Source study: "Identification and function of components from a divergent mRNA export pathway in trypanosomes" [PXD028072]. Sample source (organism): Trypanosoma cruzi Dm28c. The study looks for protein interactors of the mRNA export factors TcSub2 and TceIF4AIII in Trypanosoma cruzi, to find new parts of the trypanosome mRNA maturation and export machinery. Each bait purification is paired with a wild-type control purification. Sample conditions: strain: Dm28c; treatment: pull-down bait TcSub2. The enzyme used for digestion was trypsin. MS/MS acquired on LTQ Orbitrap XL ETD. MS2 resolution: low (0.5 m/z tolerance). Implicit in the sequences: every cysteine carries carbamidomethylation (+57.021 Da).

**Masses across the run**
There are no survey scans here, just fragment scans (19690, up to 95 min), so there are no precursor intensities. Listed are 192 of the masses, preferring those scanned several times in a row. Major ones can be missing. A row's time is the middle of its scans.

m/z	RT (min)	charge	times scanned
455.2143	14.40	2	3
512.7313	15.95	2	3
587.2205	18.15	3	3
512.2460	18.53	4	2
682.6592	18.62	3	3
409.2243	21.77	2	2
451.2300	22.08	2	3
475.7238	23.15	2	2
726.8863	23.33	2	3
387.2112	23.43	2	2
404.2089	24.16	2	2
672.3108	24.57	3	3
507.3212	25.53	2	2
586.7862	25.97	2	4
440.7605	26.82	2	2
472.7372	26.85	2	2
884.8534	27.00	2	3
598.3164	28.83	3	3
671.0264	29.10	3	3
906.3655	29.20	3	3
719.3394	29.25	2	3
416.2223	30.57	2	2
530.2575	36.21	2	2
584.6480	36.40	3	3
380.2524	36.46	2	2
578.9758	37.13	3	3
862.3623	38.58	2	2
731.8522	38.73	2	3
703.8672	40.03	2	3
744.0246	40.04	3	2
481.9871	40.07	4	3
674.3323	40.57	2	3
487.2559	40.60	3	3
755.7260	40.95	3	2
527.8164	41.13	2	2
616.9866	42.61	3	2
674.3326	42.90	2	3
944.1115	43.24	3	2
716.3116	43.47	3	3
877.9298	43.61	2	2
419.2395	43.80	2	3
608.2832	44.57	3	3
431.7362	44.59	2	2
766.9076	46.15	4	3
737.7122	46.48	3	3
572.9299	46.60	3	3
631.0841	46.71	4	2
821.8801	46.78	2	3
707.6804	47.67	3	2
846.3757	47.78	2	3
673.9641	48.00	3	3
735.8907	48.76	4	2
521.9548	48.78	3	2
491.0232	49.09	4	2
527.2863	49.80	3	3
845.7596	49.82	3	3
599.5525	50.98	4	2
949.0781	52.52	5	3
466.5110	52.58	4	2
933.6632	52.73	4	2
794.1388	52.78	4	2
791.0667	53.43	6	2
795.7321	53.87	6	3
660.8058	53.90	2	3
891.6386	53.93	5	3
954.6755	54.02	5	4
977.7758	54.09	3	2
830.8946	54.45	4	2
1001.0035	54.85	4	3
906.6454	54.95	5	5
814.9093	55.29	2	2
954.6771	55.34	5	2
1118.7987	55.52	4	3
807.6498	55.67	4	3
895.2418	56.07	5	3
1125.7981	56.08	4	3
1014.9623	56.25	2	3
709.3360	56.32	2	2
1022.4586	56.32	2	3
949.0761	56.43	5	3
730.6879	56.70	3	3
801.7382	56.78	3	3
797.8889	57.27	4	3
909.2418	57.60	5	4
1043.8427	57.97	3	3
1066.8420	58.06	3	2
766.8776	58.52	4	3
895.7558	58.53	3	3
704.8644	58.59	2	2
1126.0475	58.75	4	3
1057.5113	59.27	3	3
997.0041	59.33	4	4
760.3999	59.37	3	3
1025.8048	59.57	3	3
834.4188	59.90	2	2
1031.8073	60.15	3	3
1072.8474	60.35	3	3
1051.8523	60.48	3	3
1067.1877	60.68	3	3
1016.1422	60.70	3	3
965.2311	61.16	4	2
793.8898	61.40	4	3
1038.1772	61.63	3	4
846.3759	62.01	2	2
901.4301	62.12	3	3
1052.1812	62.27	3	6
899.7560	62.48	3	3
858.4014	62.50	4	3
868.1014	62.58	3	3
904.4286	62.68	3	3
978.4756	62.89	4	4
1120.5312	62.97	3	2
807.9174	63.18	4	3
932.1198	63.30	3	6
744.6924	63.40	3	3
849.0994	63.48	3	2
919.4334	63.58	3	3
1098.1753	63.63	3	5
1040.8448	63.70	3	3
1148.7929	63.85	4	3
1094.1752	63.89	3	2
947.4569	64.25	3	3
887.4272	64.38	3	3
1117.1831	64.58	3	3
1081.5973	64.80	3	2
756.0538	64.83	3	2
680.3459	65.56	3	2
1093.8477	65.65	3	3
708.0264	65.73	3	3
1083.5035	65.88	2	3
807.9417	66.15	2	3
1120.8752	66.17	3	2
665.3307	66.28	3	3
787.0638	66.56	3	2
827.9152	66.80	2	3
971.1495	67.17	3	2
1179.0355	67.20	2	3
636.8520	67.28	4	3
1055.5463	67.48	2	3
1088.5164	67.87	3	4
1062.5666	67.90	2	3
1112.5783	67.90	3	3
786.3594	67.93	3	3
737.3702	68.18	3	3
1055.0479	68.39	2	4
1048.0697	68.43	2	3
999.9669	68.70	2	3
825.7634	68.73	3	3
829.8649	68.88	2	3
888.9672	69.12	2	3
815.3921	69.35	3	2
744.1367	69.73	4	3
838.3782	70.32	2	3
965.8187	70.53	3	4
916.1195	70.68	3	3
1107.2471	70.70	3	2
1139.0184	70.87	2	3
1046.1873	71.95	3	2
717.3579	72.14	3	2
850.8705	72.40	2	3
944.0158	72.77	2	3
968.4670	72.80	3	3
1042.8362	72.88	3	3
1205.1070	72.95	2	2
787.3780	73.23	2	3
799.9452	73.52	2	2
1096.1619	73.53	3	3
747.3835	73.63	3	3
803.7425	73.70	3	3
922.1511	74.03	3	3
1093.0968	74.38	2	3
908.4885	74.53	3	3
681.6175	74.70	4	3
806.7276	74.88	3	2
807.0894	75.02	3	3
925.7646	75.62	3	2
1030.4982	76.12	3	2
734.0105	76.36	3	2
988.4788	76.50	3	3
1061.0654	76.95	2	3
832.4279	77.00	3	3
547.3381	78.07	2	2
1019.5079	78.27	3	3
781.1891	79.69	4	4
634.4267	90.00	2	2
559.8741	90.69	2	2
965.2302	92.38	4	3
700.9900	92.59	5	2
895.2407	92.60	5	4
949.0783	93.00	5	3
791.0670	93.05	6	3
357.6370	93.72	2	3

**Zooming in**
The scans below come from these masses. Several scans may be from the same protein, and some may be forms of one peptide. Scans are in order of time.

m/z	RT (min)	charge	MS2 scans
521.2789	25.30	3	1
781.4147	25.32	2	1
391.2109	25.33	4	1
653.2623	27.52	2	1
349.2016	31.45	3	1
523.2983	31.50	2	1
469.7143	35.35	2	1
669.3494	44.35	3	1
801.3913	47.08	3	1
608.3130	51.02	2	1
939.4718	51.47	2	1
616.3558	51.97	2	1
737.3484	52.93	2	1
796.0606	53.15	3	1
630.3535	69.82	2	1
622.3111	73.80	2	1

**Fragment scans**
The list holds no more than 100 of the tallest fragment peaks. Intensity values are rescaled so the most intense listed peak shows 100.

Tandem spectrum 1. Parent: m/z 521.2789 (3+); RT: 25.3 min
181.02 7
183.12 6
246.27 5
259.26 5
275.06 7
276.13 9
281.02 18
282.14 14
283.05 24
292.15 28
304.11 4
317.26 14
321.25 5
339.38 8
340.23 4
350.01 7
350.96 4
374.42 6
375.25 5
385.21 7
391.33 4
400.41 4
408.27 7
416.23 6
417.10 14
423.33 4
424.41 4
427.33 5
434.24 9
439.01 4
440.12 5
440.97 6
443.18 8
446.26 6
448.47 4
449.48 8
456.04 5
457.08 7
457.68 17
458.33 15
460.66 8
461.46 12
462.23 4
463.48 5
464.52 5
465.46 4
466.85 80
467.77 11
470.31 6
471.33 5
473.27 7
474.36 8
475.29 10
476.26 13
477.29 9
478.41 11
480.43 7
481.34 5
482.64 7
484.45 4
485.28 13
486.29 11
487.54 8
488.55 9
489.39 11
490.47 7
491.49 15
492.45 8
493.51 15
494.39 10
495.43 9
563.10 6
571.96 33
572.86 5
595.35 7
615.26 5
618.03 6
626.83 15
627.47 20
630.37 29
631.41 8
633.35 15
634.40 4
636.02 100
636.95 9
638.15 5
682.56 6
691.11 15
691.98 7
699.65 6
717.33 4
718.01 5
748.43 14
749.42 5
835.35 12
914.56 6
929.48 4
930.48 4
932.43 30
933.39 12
Fragment assignments: y4+ = 461.46, y6+ = 633.35, y6++ = 317.26, y7+ = 748.43, y8+ = 835.35, y9+ = 932.43, y9++ = 466.85, y11++ = 571.96, y12++ = 636.02, b2+ = 292.15, b5+ = 630.37, b8+ = 929.48, b2-NH3+ = 275.06, b5+ 13C = 631.41, y6+ 13C = 634.40, y7+ 13C = 749.42, y9+ 13C = 933.39
Candidate peptides:
  YQKPIPSDGDKVSK, probability 0.99
From: a variant or close relative of RRM domain-containing protein (C4B63_8g41, A0A2V2VTT6)

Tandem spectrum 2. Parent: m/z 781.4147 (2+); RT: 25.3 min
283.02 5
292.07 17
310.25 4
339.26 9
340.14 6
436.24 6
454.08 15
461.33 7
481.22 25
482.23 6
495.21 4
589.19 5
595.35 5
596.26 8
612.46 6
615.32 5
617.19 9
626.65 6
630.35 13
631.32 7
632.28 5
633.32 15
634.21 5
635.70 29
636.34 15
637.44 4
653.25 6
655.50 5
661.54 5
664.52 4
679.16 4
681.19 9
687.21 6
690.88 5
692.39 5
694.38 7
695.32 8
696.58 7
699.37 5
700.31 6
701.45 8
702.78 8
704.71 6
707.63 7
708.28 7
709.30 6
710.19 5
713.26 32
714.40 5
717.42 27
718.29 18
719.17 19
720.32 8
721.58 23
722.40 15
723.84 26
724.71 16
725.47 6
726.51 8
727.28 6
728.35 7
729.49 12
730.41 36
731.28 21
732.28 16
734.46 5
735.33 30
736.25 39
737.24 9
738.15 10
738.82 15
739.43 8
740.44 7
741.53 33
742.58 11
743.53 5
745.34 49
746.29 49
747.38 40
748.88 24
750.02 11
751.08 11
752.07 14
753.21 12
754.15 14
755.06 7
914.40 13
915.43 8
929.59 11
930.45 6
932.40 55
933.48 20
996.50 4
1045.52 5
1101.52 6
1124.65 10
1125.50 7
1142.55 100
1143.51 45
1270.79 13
Same neutral mass as scan 1, at another charge and at about the same time. The peaks in common include that scan's b2+, b5+, y4+, y6+ and y9+.
Fragment assignments: y4+ = 461.33, y6+ = 633.32, y9+ = 932.40, y10+ = 1045.52, y11+ = 1142.55, y12+ = 1270.79, b2+ = 292.07, b5+ = 630.35, b10+ = 1101.52, y9-H2O+ = 914.40, a6+ = 699.37, y6+ 13C = 634.21, y9+ 13C = 933.48, y11+ 13C = 1143.51
Candidate peptides:
  YQKPIPSDGDKVSK, probability 0.99
From: a variant or close relative of RRM domain-containing protein (C4B63_8g41, A0A2V2VTT6)

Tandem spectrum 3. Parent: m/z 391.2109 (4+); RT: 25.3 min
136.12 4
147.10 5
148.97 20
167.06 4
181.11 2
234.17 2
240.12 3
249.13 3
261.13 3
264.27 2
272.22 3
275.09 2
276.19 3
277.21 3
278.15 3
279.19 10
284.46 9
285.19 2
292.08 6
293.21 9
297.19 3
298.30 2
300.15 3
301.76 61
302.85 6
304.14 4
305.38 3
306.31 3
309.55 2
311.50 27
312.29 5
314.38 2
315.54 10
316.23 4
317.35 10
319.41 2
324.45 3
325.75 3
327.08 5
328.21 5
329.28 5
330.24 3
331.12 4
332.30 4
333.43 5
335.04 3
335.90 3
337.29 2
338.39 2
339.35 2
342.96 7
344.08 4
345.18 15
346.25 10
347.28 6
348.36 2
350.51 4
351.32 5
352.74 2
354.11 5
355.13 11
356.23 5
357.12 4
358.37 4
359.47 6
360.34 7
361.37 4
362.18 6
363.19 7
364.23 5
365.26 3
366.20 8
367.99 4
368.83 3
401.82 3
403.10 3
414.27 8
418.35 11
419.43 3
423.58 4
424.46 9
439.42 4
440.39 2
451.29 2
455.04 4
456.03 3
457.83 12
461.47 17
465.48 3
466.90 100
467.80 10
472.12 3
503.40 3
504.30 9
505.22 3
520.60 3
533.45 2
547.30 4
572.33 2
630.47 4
Same neutral mass as scan 1, in a different charge state and at about the same time. The peaks in common include that scan's b2+, y4+, y6++ and y9++.
Fragment assignments: y1+ = 147.10, y2+ = 234.17, y4+ = 461.47, y6++ = 317.35, y8++ = 418.35, y9++ = 466.90, y12+++ = 424.46, b2+ = 292.08, y9-H2O++ = 457.83
Candidate peptides:
  YQKPIPSDGDKVSK, probability 0.98
From: a variant or close relative of RRM domain-containing protein (C4B63_8g41, A0A2V2VTT6)

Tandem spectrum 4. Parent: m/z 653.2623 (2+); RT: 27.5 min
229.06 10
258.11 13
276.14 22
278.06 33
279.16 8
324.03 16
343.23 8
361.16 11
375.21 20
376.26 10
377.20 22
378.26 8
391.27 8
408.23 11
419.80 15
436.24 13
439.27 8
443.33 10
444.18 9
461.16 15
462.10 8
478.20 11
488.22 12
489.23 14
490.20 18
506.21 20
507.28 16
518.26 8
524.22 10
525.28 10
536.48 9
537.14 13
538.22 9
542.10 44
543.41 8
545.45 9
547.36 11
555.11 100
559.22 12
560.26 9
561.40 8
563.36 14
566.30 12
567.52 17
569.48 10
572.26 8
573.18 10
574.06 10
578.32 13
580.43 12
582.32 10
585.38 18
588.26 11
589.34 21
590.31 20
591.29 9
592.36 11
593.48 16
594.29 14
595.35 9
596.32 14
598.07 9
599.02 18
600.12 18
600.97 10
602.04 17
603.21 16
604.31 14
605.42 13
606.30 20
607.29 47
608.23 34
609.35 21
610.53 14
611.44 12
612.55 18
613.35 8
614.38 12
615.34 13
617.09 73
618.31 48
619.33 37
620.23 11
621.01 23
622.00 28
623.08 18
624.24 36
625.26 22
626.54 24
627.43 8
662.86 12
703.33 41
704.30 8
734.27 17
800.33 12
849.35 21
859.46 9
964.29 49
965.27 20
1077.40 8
Fragment assignments: y3+ = 361.16, y4+ = 490.20, y6+ = 734.27, y7+ = 849.35, y8+ = 964.29, y9+ = 1077.40, b3+ = 229.06, b6+ = 572.26, b5-H2O+ = 439.27, y8+ 13C = 965.27
Candidate peptides:
  GNGIDDDEEEGR, probability 0.98
From: RRM domain-containing protein (C4B63_8g41, A0A2V2VTT6)

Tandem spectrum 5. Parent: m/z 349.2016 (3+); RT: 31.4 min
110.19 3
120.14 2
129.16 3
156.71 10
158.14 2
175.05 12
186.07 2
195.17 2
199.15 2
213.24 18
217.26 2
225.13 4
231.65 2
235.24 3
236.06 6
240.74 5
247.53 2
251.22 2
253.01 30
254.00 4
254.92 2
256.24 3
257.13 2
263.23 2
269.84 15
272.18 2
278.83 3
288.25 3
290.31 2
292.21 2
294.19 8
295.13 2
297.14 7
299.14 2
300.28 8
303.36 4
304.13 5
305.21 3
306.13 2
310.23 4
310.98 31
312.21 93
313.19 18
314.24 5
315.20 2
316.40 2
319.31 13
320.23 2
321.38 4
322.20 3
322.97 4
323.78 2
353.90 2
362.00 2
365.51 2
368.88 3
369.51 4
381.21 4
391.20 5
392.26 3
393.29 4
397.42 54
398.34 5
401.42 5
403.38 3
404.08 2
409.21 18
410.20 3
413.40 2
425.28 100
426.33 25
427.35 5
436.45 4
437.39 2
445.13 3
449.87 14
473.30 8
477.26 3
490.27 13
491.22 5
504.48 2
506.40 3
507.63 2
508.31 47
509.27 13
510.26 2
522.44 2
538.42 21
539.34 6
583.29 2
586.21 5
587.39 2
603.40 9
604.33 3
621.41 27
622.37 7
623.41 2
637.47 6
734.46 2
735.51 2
Fragment assignments: y1+ = 175.05, y2+ = 312.21, y2++ = 156.71, y3+ = 425.28, y4+ = 538.42, y4++ = 269.84, y5+ = 637.47, y5++ = 319.31, y7++ = 397.42, b2+ = 253.01, b4+ = 409.21, b5+ = 508.31, b6+ = 621.41, b7+ = 734.46, b5-H2O+ = 490.27, b6-H2O+ = 603.40, a2+ = 225.13, y3++ or y5+++ = 213.24, y8+++ or b6++ = 310.98, immonium H = 110.19, b4+ 13C = 410.20, y3+ 13C = 426.33, b5-H2O+ 13C = 491.22, b5+ 13C = 509.27, y4+ 13C = 539.34, b6-H2O+ 13C = 604.33, b6+ 13C = 622.37
Candidate peptides:
  DHGVVLLHR, probability 0.99
From: RRM domain-containing protein (C4B63_8g41, A0A2V2VTT6)

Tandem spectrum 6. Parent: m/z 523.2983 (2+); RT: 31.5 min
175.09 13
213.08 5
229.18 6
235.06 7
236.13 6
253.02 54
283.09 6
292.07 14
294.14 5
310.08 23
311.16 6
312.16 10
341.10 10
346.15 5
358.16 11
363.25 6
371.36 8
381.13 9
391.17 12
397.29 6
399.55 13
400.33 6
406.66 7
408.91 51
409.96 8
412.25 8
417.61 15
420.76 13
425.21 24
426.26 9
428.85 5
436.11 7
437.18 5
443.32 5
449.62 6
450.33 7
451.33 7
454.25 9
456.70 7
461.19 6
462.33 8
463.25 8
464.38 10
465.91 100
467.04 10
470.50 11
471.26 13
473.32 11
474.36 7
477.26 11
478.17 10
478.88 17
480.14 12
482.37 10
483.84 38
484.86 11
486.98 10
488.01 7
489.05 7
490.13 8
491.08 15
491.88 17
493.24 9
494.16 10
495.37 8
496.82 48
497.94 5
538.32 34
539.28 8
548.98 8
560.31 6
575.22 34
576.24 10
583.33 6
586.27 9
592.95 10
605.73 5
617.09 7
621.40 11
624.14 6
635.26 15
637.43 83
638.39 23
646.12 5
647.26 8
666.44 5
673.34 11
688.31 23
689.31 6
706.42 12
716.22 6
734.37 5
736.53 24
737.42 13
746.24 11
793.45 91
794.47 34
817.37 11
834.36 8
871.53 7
Same neutral mass as scan 5, in a different charge state and at about the same time. The peaks in common include scan 5's b2+, b6+, b7+, y1+, y2+, y3+, y4+ and y5+.
Fragment assignments: y1+ = 175.09, y2+ = 312.16, y3+ = 425.21, y4+ = 538.32, y5+ = 637.43, y6+ = 736.53, y7+ = 793.45, y8++ = 465.91, b2+ = 253.02, b3+ = 310.08, b6+ = 621.40, b7+ = 734.37, b8+ = 871.53, y2-H2O+ = 294.14, b2-H2O+ = 235.06, b3-H2O+ = 292.07, b4-H2O+ = 391.17, y3+ 13C = 426.26, y4+ 13C = 539.28, y5+ 13C = 638.39, y6+ 13C = 737.42, y7+ 13C = 794.47
Candidate peptides:
  DHGVVLLHR, probability 0.99
From: RRM domain-containing protein (C4B63_8g41, A0A2V2VTT6)

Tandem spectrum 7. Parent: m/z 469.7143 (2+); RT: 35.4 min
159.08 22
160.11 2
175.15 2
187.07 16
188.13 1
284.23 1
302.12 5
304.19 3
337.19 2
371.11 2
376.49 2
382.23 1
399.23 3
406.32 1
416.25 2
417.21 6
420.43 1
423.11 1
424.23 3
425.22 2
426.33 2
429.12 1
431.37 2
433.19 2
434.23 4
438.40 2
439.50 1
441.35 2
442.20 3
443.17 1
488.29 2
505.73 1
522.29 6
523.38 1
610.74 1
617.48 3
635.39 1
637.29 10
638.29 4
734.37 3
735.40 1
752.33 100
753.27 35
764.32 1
Fragment assignments: y1+ = 175.15, y2+ = 304.19, y4+ = 522.29, y5+ = 637.29, y6+ = 752.33, y7++ = 426.33, b2+ = 187.07, b3+ = 302.12, b4+ = 417.21, b5+ = 488.29, y3-NH3+ = 434.23, y6-H2O+ = 734.37, b4-H2O+ = 399.23, a2+ = 159.08, y4+ 13C = 523.38, y5+ 13C = 638.29, y6+ 13C = 753.27
Candidate peptides:
  SVDDAFER, probability 0.99
From: RRM domain-containing protein (C4B63_8g41, A0A2V2VTT6)

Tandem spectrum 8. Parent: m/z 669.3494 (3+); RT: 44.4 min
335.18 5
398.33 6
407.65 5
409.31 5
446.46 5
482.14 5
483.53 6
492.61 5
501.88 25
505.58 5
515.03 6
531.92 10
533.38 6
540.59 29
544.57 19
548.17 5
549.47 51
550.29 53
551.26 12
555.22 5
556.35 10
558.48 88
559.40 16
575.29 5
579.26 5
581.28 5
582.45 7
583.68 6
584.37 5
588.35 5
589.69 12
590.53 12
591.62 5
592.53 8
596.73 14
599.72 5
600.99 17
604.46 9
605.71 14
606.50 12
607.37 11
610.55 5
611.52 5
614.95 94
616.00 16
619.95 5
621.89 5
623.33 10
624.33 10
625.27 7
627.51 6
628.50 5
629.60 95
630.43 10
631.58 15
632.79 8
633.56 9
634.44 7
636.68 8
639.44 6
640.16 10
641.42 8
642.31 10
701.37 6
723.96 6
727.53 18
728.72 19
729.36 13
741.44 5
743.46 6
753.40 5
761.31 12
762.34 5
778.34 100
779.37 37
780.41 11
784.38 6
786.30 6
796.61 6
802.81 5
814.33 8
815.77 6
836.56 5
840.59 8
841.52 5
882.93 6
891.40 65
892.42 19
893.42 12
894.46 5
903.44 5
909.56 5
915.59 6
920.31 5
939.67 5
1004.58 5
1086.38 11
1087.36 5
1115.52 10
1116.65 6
Fragment assignments: y2+ = 335.18, y4+ = 550.29, y6+ = 778.34, y7+ = 891.40, y8+ = 1004.58, y10++ = 596.73, b6+ = 727.53, b7+ = 814.33, b8+ = 915.59, b9++ = 501.88, b10+ = 1115.52, b10++ = 558.48, b11++ = 614.95, b13++ = 729.36, y6-NH3+ = 761.31, b10-H2O++ = 549.47, y4+ 13C = 551.26, y6-NH3+ 13C = 762.34, y6+ 13C = 779.37, y7+ 13C = 892.42, b10+ 13C = 1116.65
Candidate peptides:
  KDRDLVSTSIIIDNTCR, probability 0.99
From: RRM domain-containing protein (C4B63_8g41, A0A2V2VTT6)

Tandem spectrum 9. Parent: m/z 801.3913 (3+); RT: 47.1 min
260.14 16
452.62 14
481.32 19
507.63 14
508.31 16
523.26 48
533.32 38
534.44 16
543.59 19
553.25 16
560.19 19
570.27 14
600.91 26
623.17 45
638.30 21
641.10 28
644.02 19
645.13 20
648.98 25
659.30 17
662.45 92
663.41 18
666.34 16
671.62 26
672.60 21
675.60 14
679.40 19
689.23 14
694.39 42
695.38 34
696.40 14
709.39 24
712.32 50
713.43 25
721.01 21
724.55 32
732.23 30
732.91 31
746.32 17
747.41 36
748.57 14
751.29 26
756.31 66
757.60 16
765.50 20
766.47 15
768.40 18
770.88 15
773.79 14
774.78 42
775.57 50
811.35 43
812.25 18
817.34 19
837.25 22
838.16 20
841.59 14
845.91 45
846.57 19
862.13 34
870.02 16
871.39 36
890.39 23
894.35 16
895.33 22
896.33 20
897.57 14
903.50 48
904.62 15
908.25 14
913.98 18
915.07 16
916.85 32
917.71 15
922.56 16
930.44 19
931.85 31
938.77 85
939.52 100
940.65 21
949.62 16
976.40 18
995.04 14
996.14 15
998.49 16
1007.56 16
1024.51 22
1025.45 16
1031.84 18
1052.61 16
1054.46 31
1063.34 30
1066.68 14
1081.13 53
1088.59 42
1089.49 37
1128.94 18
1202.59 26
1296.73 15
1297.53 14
Fragment assignments: y2+ = 260.14, y5+ = 533.32, y6+ = 662.45, y7+ = 775.57, y8+ = 903.50, y10+ = 1088.59, y11+ = 1202.59, y12++ = 675.60, y13++ = 732.23, y15++ = 845.91, y17++ = 916.85, b6+ = 570.27, b8+ = 712.32, b9+ = 811.35, b10+ = 939.52, b12++ = 600.91, b17++ = 871.39, b6-NH3+ = 553.25, b13-H2O++ = 648.98, b17-H2O++ = 862.13, y5+ 13C = 534.44, y6+ 13C = 663.41, b8+ 13C = 713.43, b9+ 13C = 812.25, y8+ 13C = 904.62, b10+ 13C = 940.65
Candidate peptides:
  NPADATAAVQNM[Oxidation]NGQQIESSVLK, probability 0.99
From: RRM domain-containing protein (C4B63_8g41, A0A2V2VTT6)

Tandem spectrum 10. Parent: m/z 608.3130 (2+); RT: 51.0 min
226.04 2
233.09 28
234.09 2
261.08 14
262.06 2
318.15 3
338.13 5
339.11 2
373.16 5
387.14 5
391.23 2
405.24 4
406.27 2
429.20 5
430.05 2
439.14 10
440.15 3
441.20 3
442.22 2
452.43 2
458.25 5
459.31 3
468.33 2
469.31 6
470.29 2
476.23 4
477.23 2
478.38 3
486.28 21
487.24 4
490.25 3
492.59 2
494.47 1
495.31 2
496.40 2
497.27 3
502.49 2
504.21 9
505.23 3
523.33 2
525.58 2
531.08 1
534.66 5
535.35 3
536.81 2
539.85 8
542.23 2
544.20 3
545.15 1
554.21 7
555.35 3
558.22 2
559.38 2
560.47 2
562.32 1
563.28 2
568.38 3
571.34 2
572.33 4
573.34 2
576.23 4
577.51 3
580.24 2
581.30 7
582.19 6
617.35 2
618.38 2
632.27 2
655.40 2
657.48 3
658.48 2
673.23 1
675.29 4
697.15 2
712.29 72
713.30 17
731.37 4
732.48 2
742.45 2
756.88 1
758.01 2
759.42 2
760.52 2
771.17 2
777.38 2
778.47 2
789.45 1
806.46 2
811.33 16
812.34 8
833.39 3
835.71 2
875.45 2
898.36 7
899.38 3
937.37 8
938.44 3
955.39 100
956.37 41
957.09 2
Fragment assignments: y2+ = 338.13, y3+ = 439.14, y5+ = 712.29, y6+ = 811.33, y7+ = 898.36, y8+ = 955.39, b2+ = 261.08, b3+ = 318.15, b4+ = 405.24, b5+ = 504.21, y8-H2O+ = 937.37, b4-H2O+ = 387.14, b5-H2O+ = 486.28, a2+ = 233.09, a5+ = 476.23, y3+ 13C = 440.15, b5-H2O+ 13C = 487.24, b5+ 13C = 505.23, y5+ 13C = 713.30, y6+ 13C = 812.34, y7+ 13C = 899.38, y8+ 13C = 956.37
Candidate peptides:
  FIGSVLCTYR, probability 0.99
From: RRM domain-containing protein (C4B63_8g41, A0A2V2VTT6)

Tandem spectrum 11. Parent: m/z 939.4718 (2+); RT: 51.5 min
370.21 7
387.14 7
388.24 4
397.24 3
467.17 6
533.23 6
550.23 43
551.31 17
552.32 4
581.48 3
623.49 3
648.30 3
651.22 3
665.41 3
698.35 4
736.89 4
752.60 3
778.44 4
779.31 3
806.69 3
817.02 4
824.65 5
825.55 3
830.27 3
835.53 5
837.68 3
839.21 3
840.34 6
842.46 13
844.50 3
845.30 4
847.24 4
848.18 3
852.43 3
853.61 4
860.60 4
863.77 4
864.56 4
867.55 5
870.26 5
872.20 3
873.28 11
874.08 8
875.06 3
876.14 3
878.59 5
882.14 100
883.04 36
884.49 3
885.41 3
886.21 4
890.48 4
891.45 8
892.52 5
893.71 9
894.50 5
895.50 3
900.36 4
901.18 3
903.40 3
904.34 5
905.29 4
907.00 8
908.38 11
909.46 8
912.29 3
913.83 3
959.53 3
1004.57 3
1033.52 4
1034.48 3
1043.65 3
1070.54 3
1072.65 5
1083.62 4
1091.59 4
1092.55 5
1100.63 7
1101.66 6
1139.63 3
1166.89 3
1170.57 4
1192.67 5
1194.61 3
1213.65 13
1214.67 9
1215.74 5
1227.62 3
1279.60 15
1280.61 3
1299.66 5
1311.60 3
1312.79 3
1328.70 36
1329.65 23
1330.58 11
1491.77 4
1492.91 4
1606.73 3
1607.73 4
Relative to scan 8, this peptide measures about 128.10 Da lighter. Shared peaks include that scan's y4+, y6+, y7+ and y8+.
Fragment assignments: y4+ = 550.23, y6+ = 778.44, y7+ = 891.45, y8+ = 1004.57, y9+ = 1091.59, y10+ = 1192.67, y11+ = 1279.60, y13+ = 1491.77, y14+ = 1606.73, y15++ = 882.14, b3+ = 387.14, b10+ = 1100.63, b11+ = 1213.65, b12+ = 1328.70, y4-NH3+ = 533.23, y5-NH3+ = 648.30, b3-NH3+ = 370.21, b10-NH3+ = 1083.62, b12-NH3+ = 1311.60, a9+ = 959.53, y4+ 13C = 551.31, y7+ 13C = 892.52, b10+ 13C = 1101.66, b11+ 13C = 1214.67, y11+ 13C = 1280.61, b12+ 13C = 1329.65, y13+ 13C = 1492.91
Candidate peptides:
  DRDLVSTSIIIDNTCR, probability 0.99
From: RRM domain-containing protein (C4B63_8g41, A0A2V2VTT6)

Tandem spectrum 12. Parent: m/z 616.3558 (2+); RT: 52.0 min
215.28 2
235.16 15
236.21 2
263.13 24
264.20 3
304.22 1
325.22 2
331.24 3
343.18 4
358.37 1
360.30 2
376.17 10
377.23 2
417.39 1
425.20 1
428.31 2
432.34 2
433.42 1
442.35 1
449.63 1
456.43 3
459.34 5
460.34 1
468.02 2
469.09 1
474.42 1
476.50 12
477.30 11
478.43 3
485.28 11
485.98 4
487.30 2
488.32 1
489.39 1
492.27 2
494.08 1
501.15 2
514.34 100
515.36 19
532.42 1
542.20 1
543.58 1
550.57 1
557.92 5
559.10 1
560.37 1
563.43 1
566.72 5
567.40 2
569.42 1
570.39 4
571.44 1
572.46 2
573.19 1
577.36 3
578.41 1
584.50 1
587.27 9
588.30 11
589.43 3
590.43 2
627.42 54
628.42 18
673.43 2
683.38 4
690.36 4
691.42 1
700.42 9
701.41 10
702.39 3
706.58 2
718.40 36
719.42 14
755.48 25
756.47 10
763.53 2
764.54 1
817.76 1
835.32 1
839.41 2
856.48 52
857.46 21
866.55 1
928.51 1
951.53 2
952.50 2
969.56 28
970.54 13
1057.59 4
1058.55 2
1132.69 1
Fragment assignments: y4+ = 514.34, y5+ = 627.42, y6+ = 755.48, y7+ = 856.48, y8+ = 969.56, y8++ = 485.28, y9++ = 566.72, b2+ = 263.13, b3+ = 376.17, b4+ = 477.30, b6+ = 718.40, b9+ = 1057.59, y8-H2O+ = 951.53, y8-H2O++ = 476.50, y9-H2O++ = 557.92, b4-H2O+ = 459.34, b5-H2O+ = 587.27, b5-NH3+ = 588.30, b6-H2O+ = 700.42, b6-NH3+ = 701.41, a2+ = 235.16, a5+ = 577.36, a6+ = 690.36, b3+ 13C = 377.23, b4-H2O+ 13C = 460.34, b4+ 13C = 478.43, y4+ 13C = 515.36, b5-NH3+ 13C = 589.43, y5+ 13C = 628.42, b6-NH3+ 13C = 702.39, b6+ 13C = 719.42, y6+ 13C = 756.47, y7+ 13C = 857.46, y8+ 13C = 970.54, b9+ 13C = 1058.55
Candidate peptides:
  VYITQIPLER, probability 0.99
From: RRM domain-containing protein (C4B63_8g41, A0A2V2VTT6)

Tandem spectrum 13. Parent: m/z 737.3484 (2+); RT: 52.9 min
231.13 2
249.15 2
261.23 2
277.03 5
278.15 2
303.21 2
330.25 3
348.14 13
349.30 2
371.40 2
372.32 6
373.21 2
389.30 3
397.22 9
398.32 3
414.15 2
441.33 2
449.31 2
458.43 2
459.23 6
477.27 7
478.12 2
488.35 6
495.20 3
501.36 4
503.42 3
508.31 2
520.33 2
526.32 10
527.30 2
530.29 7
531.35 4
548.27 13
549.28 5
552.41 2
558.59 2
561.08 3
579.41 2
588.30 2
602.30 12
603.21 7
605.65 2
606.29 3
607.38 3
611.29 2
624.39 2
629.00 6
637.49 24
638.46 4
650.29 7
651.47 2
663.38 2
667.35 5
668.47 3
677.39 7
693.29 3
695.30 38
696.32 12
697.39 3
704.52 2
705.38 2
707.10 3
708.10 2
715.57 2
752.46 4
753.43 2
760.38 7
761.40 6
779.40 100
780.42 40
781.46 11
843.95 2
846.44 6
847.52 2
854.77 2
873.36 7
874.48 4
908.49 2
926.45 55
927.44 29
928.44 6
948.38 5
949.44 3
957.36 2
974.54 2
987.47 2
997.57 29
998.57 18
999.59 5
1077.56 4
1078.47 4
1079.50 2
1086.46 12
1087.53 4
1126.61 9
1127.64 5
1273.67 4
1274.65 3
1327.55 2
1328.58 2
Fragment assignments: y3+ = 397.22, y4+ = 526.32, y7+ = 779.40, y8+ = 926.45, y9+ = 997.57, y10+ = 1126.61, y11+ = 1273.67, y11++ = 637.49, b3+ = 348.14, b4+ = 477.27, b5+ = 548.27, b6+ = 695.30, b7+ = 752.46, b9+ = 948.38, b10+ = 1077.56, b12+ = 1327.55, y5-H2O+ = 607.38, y8-H2O+ = 908.49, b3-H2O+ = 330.25, b4-H2O+ = 459.23, b5-H2O+ = 530.29, b6-H2O+ = 677.39, a6+ = 667.35, y3+ 13C = 398.32, b4+ 13C = 478.12, y4+ 13C = 527.30, b5+ 13C = 549.28, b6+ 13C = 696.32, b7+ 13C = 753.43, y7+ 13C = 780.42, y8+ 13C = 927.44, b9+ 13C = 949.44, y9+ 13C = 998.57, y10+ 13C = 1127.64, y11+ 13C = 1274.65, b12+ 13C = 1328.58
Candidate peptides:
  AEFEAFGPVESYK, probability 0.99
From: RRM domain-containing protein (C4B63_8g41, A0A2V2VTT6)

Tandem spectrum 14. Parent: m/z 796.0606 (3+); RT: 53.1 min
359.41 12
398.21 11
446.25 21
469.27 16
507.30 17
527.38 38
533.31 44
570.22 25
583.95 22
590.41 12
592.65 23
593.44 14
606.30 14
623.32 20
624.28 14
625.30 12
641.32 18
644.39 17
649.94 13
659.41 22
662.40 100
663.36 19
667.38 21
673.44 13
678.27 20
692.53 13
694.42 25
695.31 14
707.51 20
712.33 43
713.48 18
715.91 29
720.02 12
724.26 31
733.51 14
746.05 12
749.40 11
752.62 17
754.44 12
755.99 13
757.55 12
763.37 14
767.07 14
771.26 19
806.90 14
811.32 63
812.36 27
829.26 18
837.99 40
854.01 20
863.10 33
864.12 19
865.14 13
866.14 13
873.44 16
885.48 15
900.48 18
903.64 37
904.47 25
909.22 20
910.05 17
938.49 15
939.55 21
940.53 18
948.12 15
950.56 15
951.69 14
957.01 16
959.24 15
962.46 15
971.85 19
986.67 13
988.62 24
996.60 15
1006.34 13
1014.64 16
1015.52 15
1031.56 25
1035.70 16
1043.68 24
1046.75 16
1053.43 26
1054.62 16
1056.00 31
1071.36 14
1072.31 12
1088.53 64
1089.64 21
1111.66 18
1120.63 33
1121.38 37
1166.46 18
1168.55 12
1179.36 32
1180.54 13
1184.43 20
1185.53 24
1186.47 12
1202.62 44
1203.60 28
Against scan 9, the neutral mass is about 15.99 Da lighter. Recurring here: scan 9's b6+, b8+, b9+, y5+, y6+, y8+, y10+ and y11+. Shifted by that mass, divided by the ion's charge: that scan's b17++ to 863.10, y12++ to 667.38, y13++ to 724.26, y15++ to 837.99, y17++ to 909.22.
Fragment assignments: y4+ = 446.25, y5+ = 533.31, y6+ = 662.40, y8+ = 903.64, y9+ = 1031.56, y10+ = 1088.53, y11+ = 1202.62, y12++ = 667.38, y13++ = 724.26, y15++ = 837.99, y16++ = 873.44, y17++ = 909.22, b4+ = 398.21, b5+ = 469.27, b6+ = 570.22, b7+ = 641.32, b8+ = 712.33, b9+ = 811.32, b11+ = 1053.43, b11++ = 527.38, b12+ = 1184.43, b13++ = 649.94, b14++ = 678.27, b17++ = 863.10, b20++ = 1014.64, b22++ = 1120.63, y6-H2O+ = 644.39, y8-H2O+ = 885.48, y6+ 13C = 663.36, b8+ 13C = 713.48, b9+ 13C = 812.36, y8+ 13C = 904.47, b11+ 13C = 1054.62, y10+ 13C = 1089.64, y11+ 13C = 1203.60
Candidate peptides:
  NPADATAAVQNMNGQQIESSVLK, probability 0.99
From: RRM domain-containing protein (C4B63_8g41, A0A2V2VTT6)

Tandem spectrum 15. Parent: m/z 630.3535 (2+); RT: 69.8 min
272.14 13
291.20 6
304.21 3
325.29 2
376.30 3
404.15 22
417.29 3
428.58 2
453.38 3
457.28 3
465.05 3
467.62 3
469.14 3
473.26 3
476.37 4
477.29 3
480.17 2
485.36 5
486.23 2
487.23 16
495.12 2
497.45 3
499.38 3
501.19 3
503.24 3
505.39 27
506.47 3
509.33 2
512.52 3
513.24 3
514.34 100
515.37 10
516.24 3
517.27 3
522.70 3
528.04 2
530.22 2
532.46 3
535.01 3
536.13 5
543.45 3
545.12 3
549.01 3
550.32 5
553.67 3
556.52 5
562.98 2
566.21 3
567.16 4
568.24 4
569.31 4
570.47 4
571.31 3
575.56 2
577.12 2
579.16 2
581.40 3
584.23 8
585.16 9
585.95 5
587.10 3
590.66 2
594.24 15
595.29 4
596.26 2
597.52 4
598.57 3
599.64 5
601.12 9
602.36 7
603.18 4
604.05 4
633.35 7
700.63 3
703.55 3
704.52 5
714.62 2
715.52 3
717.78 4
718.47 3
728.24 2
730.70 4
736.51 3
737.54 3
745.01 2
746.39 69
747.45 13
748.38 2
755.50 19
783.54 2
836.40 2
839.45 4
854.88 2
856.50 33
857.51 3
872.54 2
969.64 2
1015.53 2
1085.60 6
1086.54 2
Compared with scan 12, the neutral mass is about 28.00 Da heavier. Shared peaks include that scan's y4+, y6+, y7+ and y8+. Moved by the same mass: that scan's b2+ to 291.20, b3+ to 404.15, b4+ to 505.39, b6+ to 746.39, b9+ to 1085.60.
Fragment assignments: y2+ = 304.21, y3+ = 417.29, y4+ = 514.34, y6+ = 755.50, y7+ = 856.50, y8+ = 969.64, b2+ = 291.20, b3+ = 404.15, b4+ = 505.39, b5+ = 633.35, b6+ = 746.39, b9+ = 1085.60, y7-NH3+ = 839.45, b4-H2O+ = 487.23, a3+ = 376.30, b4+ 13C = 506.47, y4+ 13C = 515.37, b6+ 13C = 747.45, y7+ 13C = 857.51, b9+ 13C = 1086.54
Candidate peptides:
  [Formyl]-VYITQIPLER, probability 0.90
From: RRM domain-containing protein (C4B63_8g41, A0A2V2VTT6)

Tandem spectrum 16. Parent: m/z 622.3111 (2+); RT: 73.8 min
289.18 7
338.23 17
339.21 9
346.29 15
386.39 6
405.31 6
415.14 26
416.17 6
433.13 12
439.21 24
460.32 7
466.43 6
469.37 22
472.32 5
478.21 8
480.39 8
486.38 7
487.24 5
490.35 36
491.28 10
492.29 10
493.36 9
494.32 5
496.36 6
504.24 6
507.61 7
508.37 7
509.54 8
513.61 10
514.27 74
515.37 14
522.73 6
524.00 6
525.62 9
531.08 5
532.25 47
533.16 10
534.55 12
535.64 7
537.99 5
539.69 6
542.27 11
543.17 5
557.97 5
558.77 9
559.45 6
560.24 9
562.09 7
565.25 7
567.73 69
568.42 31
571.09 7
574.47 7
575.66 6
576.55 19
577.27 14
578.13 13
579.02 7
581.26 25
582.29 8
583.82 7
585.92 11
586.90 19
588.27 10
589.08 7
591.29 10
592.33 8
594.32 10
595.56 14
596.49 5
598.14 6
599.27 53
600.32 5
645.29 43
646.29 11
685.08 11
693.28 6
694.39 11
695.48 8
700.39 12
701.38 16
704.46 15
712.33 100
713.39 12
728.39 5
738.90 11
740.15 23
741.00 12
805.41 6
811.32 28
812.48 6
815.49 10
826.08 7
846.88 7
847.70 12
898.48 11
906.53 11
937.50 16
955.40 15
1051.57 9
Compared with scan 10, the neutral mass is about 28.00 Da heavier. Recurring here: that scan's y2+, y3+, y5+, y6+, y7+ and y8+. Shifted by that mass: that scan's b2+ to 289.18, b3+ to 346.29, b4+ to 433.13, b5+ to 532.25.
Fragment assignments: y2+ = 338.23, y3+ = 439.21, y4+ = 599.27, y5+ = 712.33, y6+ = 811.32, y7+ = 898.48, y8+ = 955.40, y8++ = 478.21, b2+ = 289.18, b3+ = 346.29, b4+ = 433.13, b5+ = 532.25, b6+ = 645.29, b7+ = 805.41, b8+ = 906.53, y4-H2O+ = 581.26, b4-H2O+ = 415.14, b5-H2O+ = 514.27, a5+ = 504.24, b9-H2O+ or y9-NH3+ = 1051.57, b5-H2O+ 13C = 515.37, b5+ 13C = 533.16, y4+ 13C = 600.32, b6+ 13C = 646.29, y5+ 13C = 713.39, y6+ 13C = 812.48
Candidate peptides:
  [Formyl]-FIGSVLCTYR, probability 0.90
From: RRM domain-containing protein (C4B63_8g41, A0A2V2VTT6)

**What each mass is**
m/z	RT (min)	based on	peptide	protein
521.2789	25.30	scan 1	YQKPIPSDGDKVSK	a variant or close relative of RRM domain-containing protein (A0A2V2VTT6)
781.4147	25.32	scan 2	YQKPIPSDGDKVSK	a variant or close relative of RRM domain-containing protein (A0A2V2VTT6)
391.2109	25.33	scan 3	YQKPIPSDGDKVSK	a variant or close relative of RRM domain-containing protein (A0A2V2VTT6)
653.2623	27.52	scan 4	GNGIDDDEEEGR	RRM domain-containing protein (A0A2V2VTT6)
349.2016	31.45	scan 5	DHGVVLLHR	RRM domain-containing protein (A0A2V2VTT6)
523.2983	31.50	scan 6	DHGVVLLHR	RRM domain-containing protein (A0A2V2VTT6)
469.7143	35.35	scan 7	SVDDAFER	RRM domain-containing protein (A0A2V2VTT6)
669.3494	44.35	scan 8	KDRDLVSTSIIIDNTCR	RRM domain-containing protein (A0A2V2VTT6)
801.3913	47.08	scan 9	NPADATAAVQNM[Oxidation]NGQQIESSVLK	RRM domain-containing protein (A0A2V2VTT6)
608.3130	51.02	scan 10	FIGSVLCTYR	RRM domain-containing protein (A0A2V2VTT6)
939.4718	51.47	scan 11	DRDLVSTSIIIDNTCR	RRM domain-containing protein (A0A2V2VTT6)
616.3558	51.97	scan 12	VYITQIPLER	RRM domain-containing protein (A0A2V2VTT6)
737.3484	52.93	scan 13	AEFEAFGPVESYK	RRM domain-containing protein (A0A2V2VTT6)
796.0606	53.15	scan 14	NPADATAAVQNMNGQQIESSVLK	RRM domain-containing protein (A0A2V2VTT6)
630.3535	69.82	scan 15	[Formyl]-VYITQIPLER	RRM domain-containing protein (A0A2V2VTT6)
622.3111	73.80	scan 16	[Formyl]-FIGSVLCTYR	RRM domain-containing protein (A0A2V2VTT6)

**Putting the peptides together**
- Scans 1, 2, 3, 4, 5, 6, 7, 8, 9, 10, 11, 12, 13, 14, 15 and 16: 10 peptides of RRM domain-containing protein (C4B63_8g41, A0A2V2VTT6) or of its close relatives.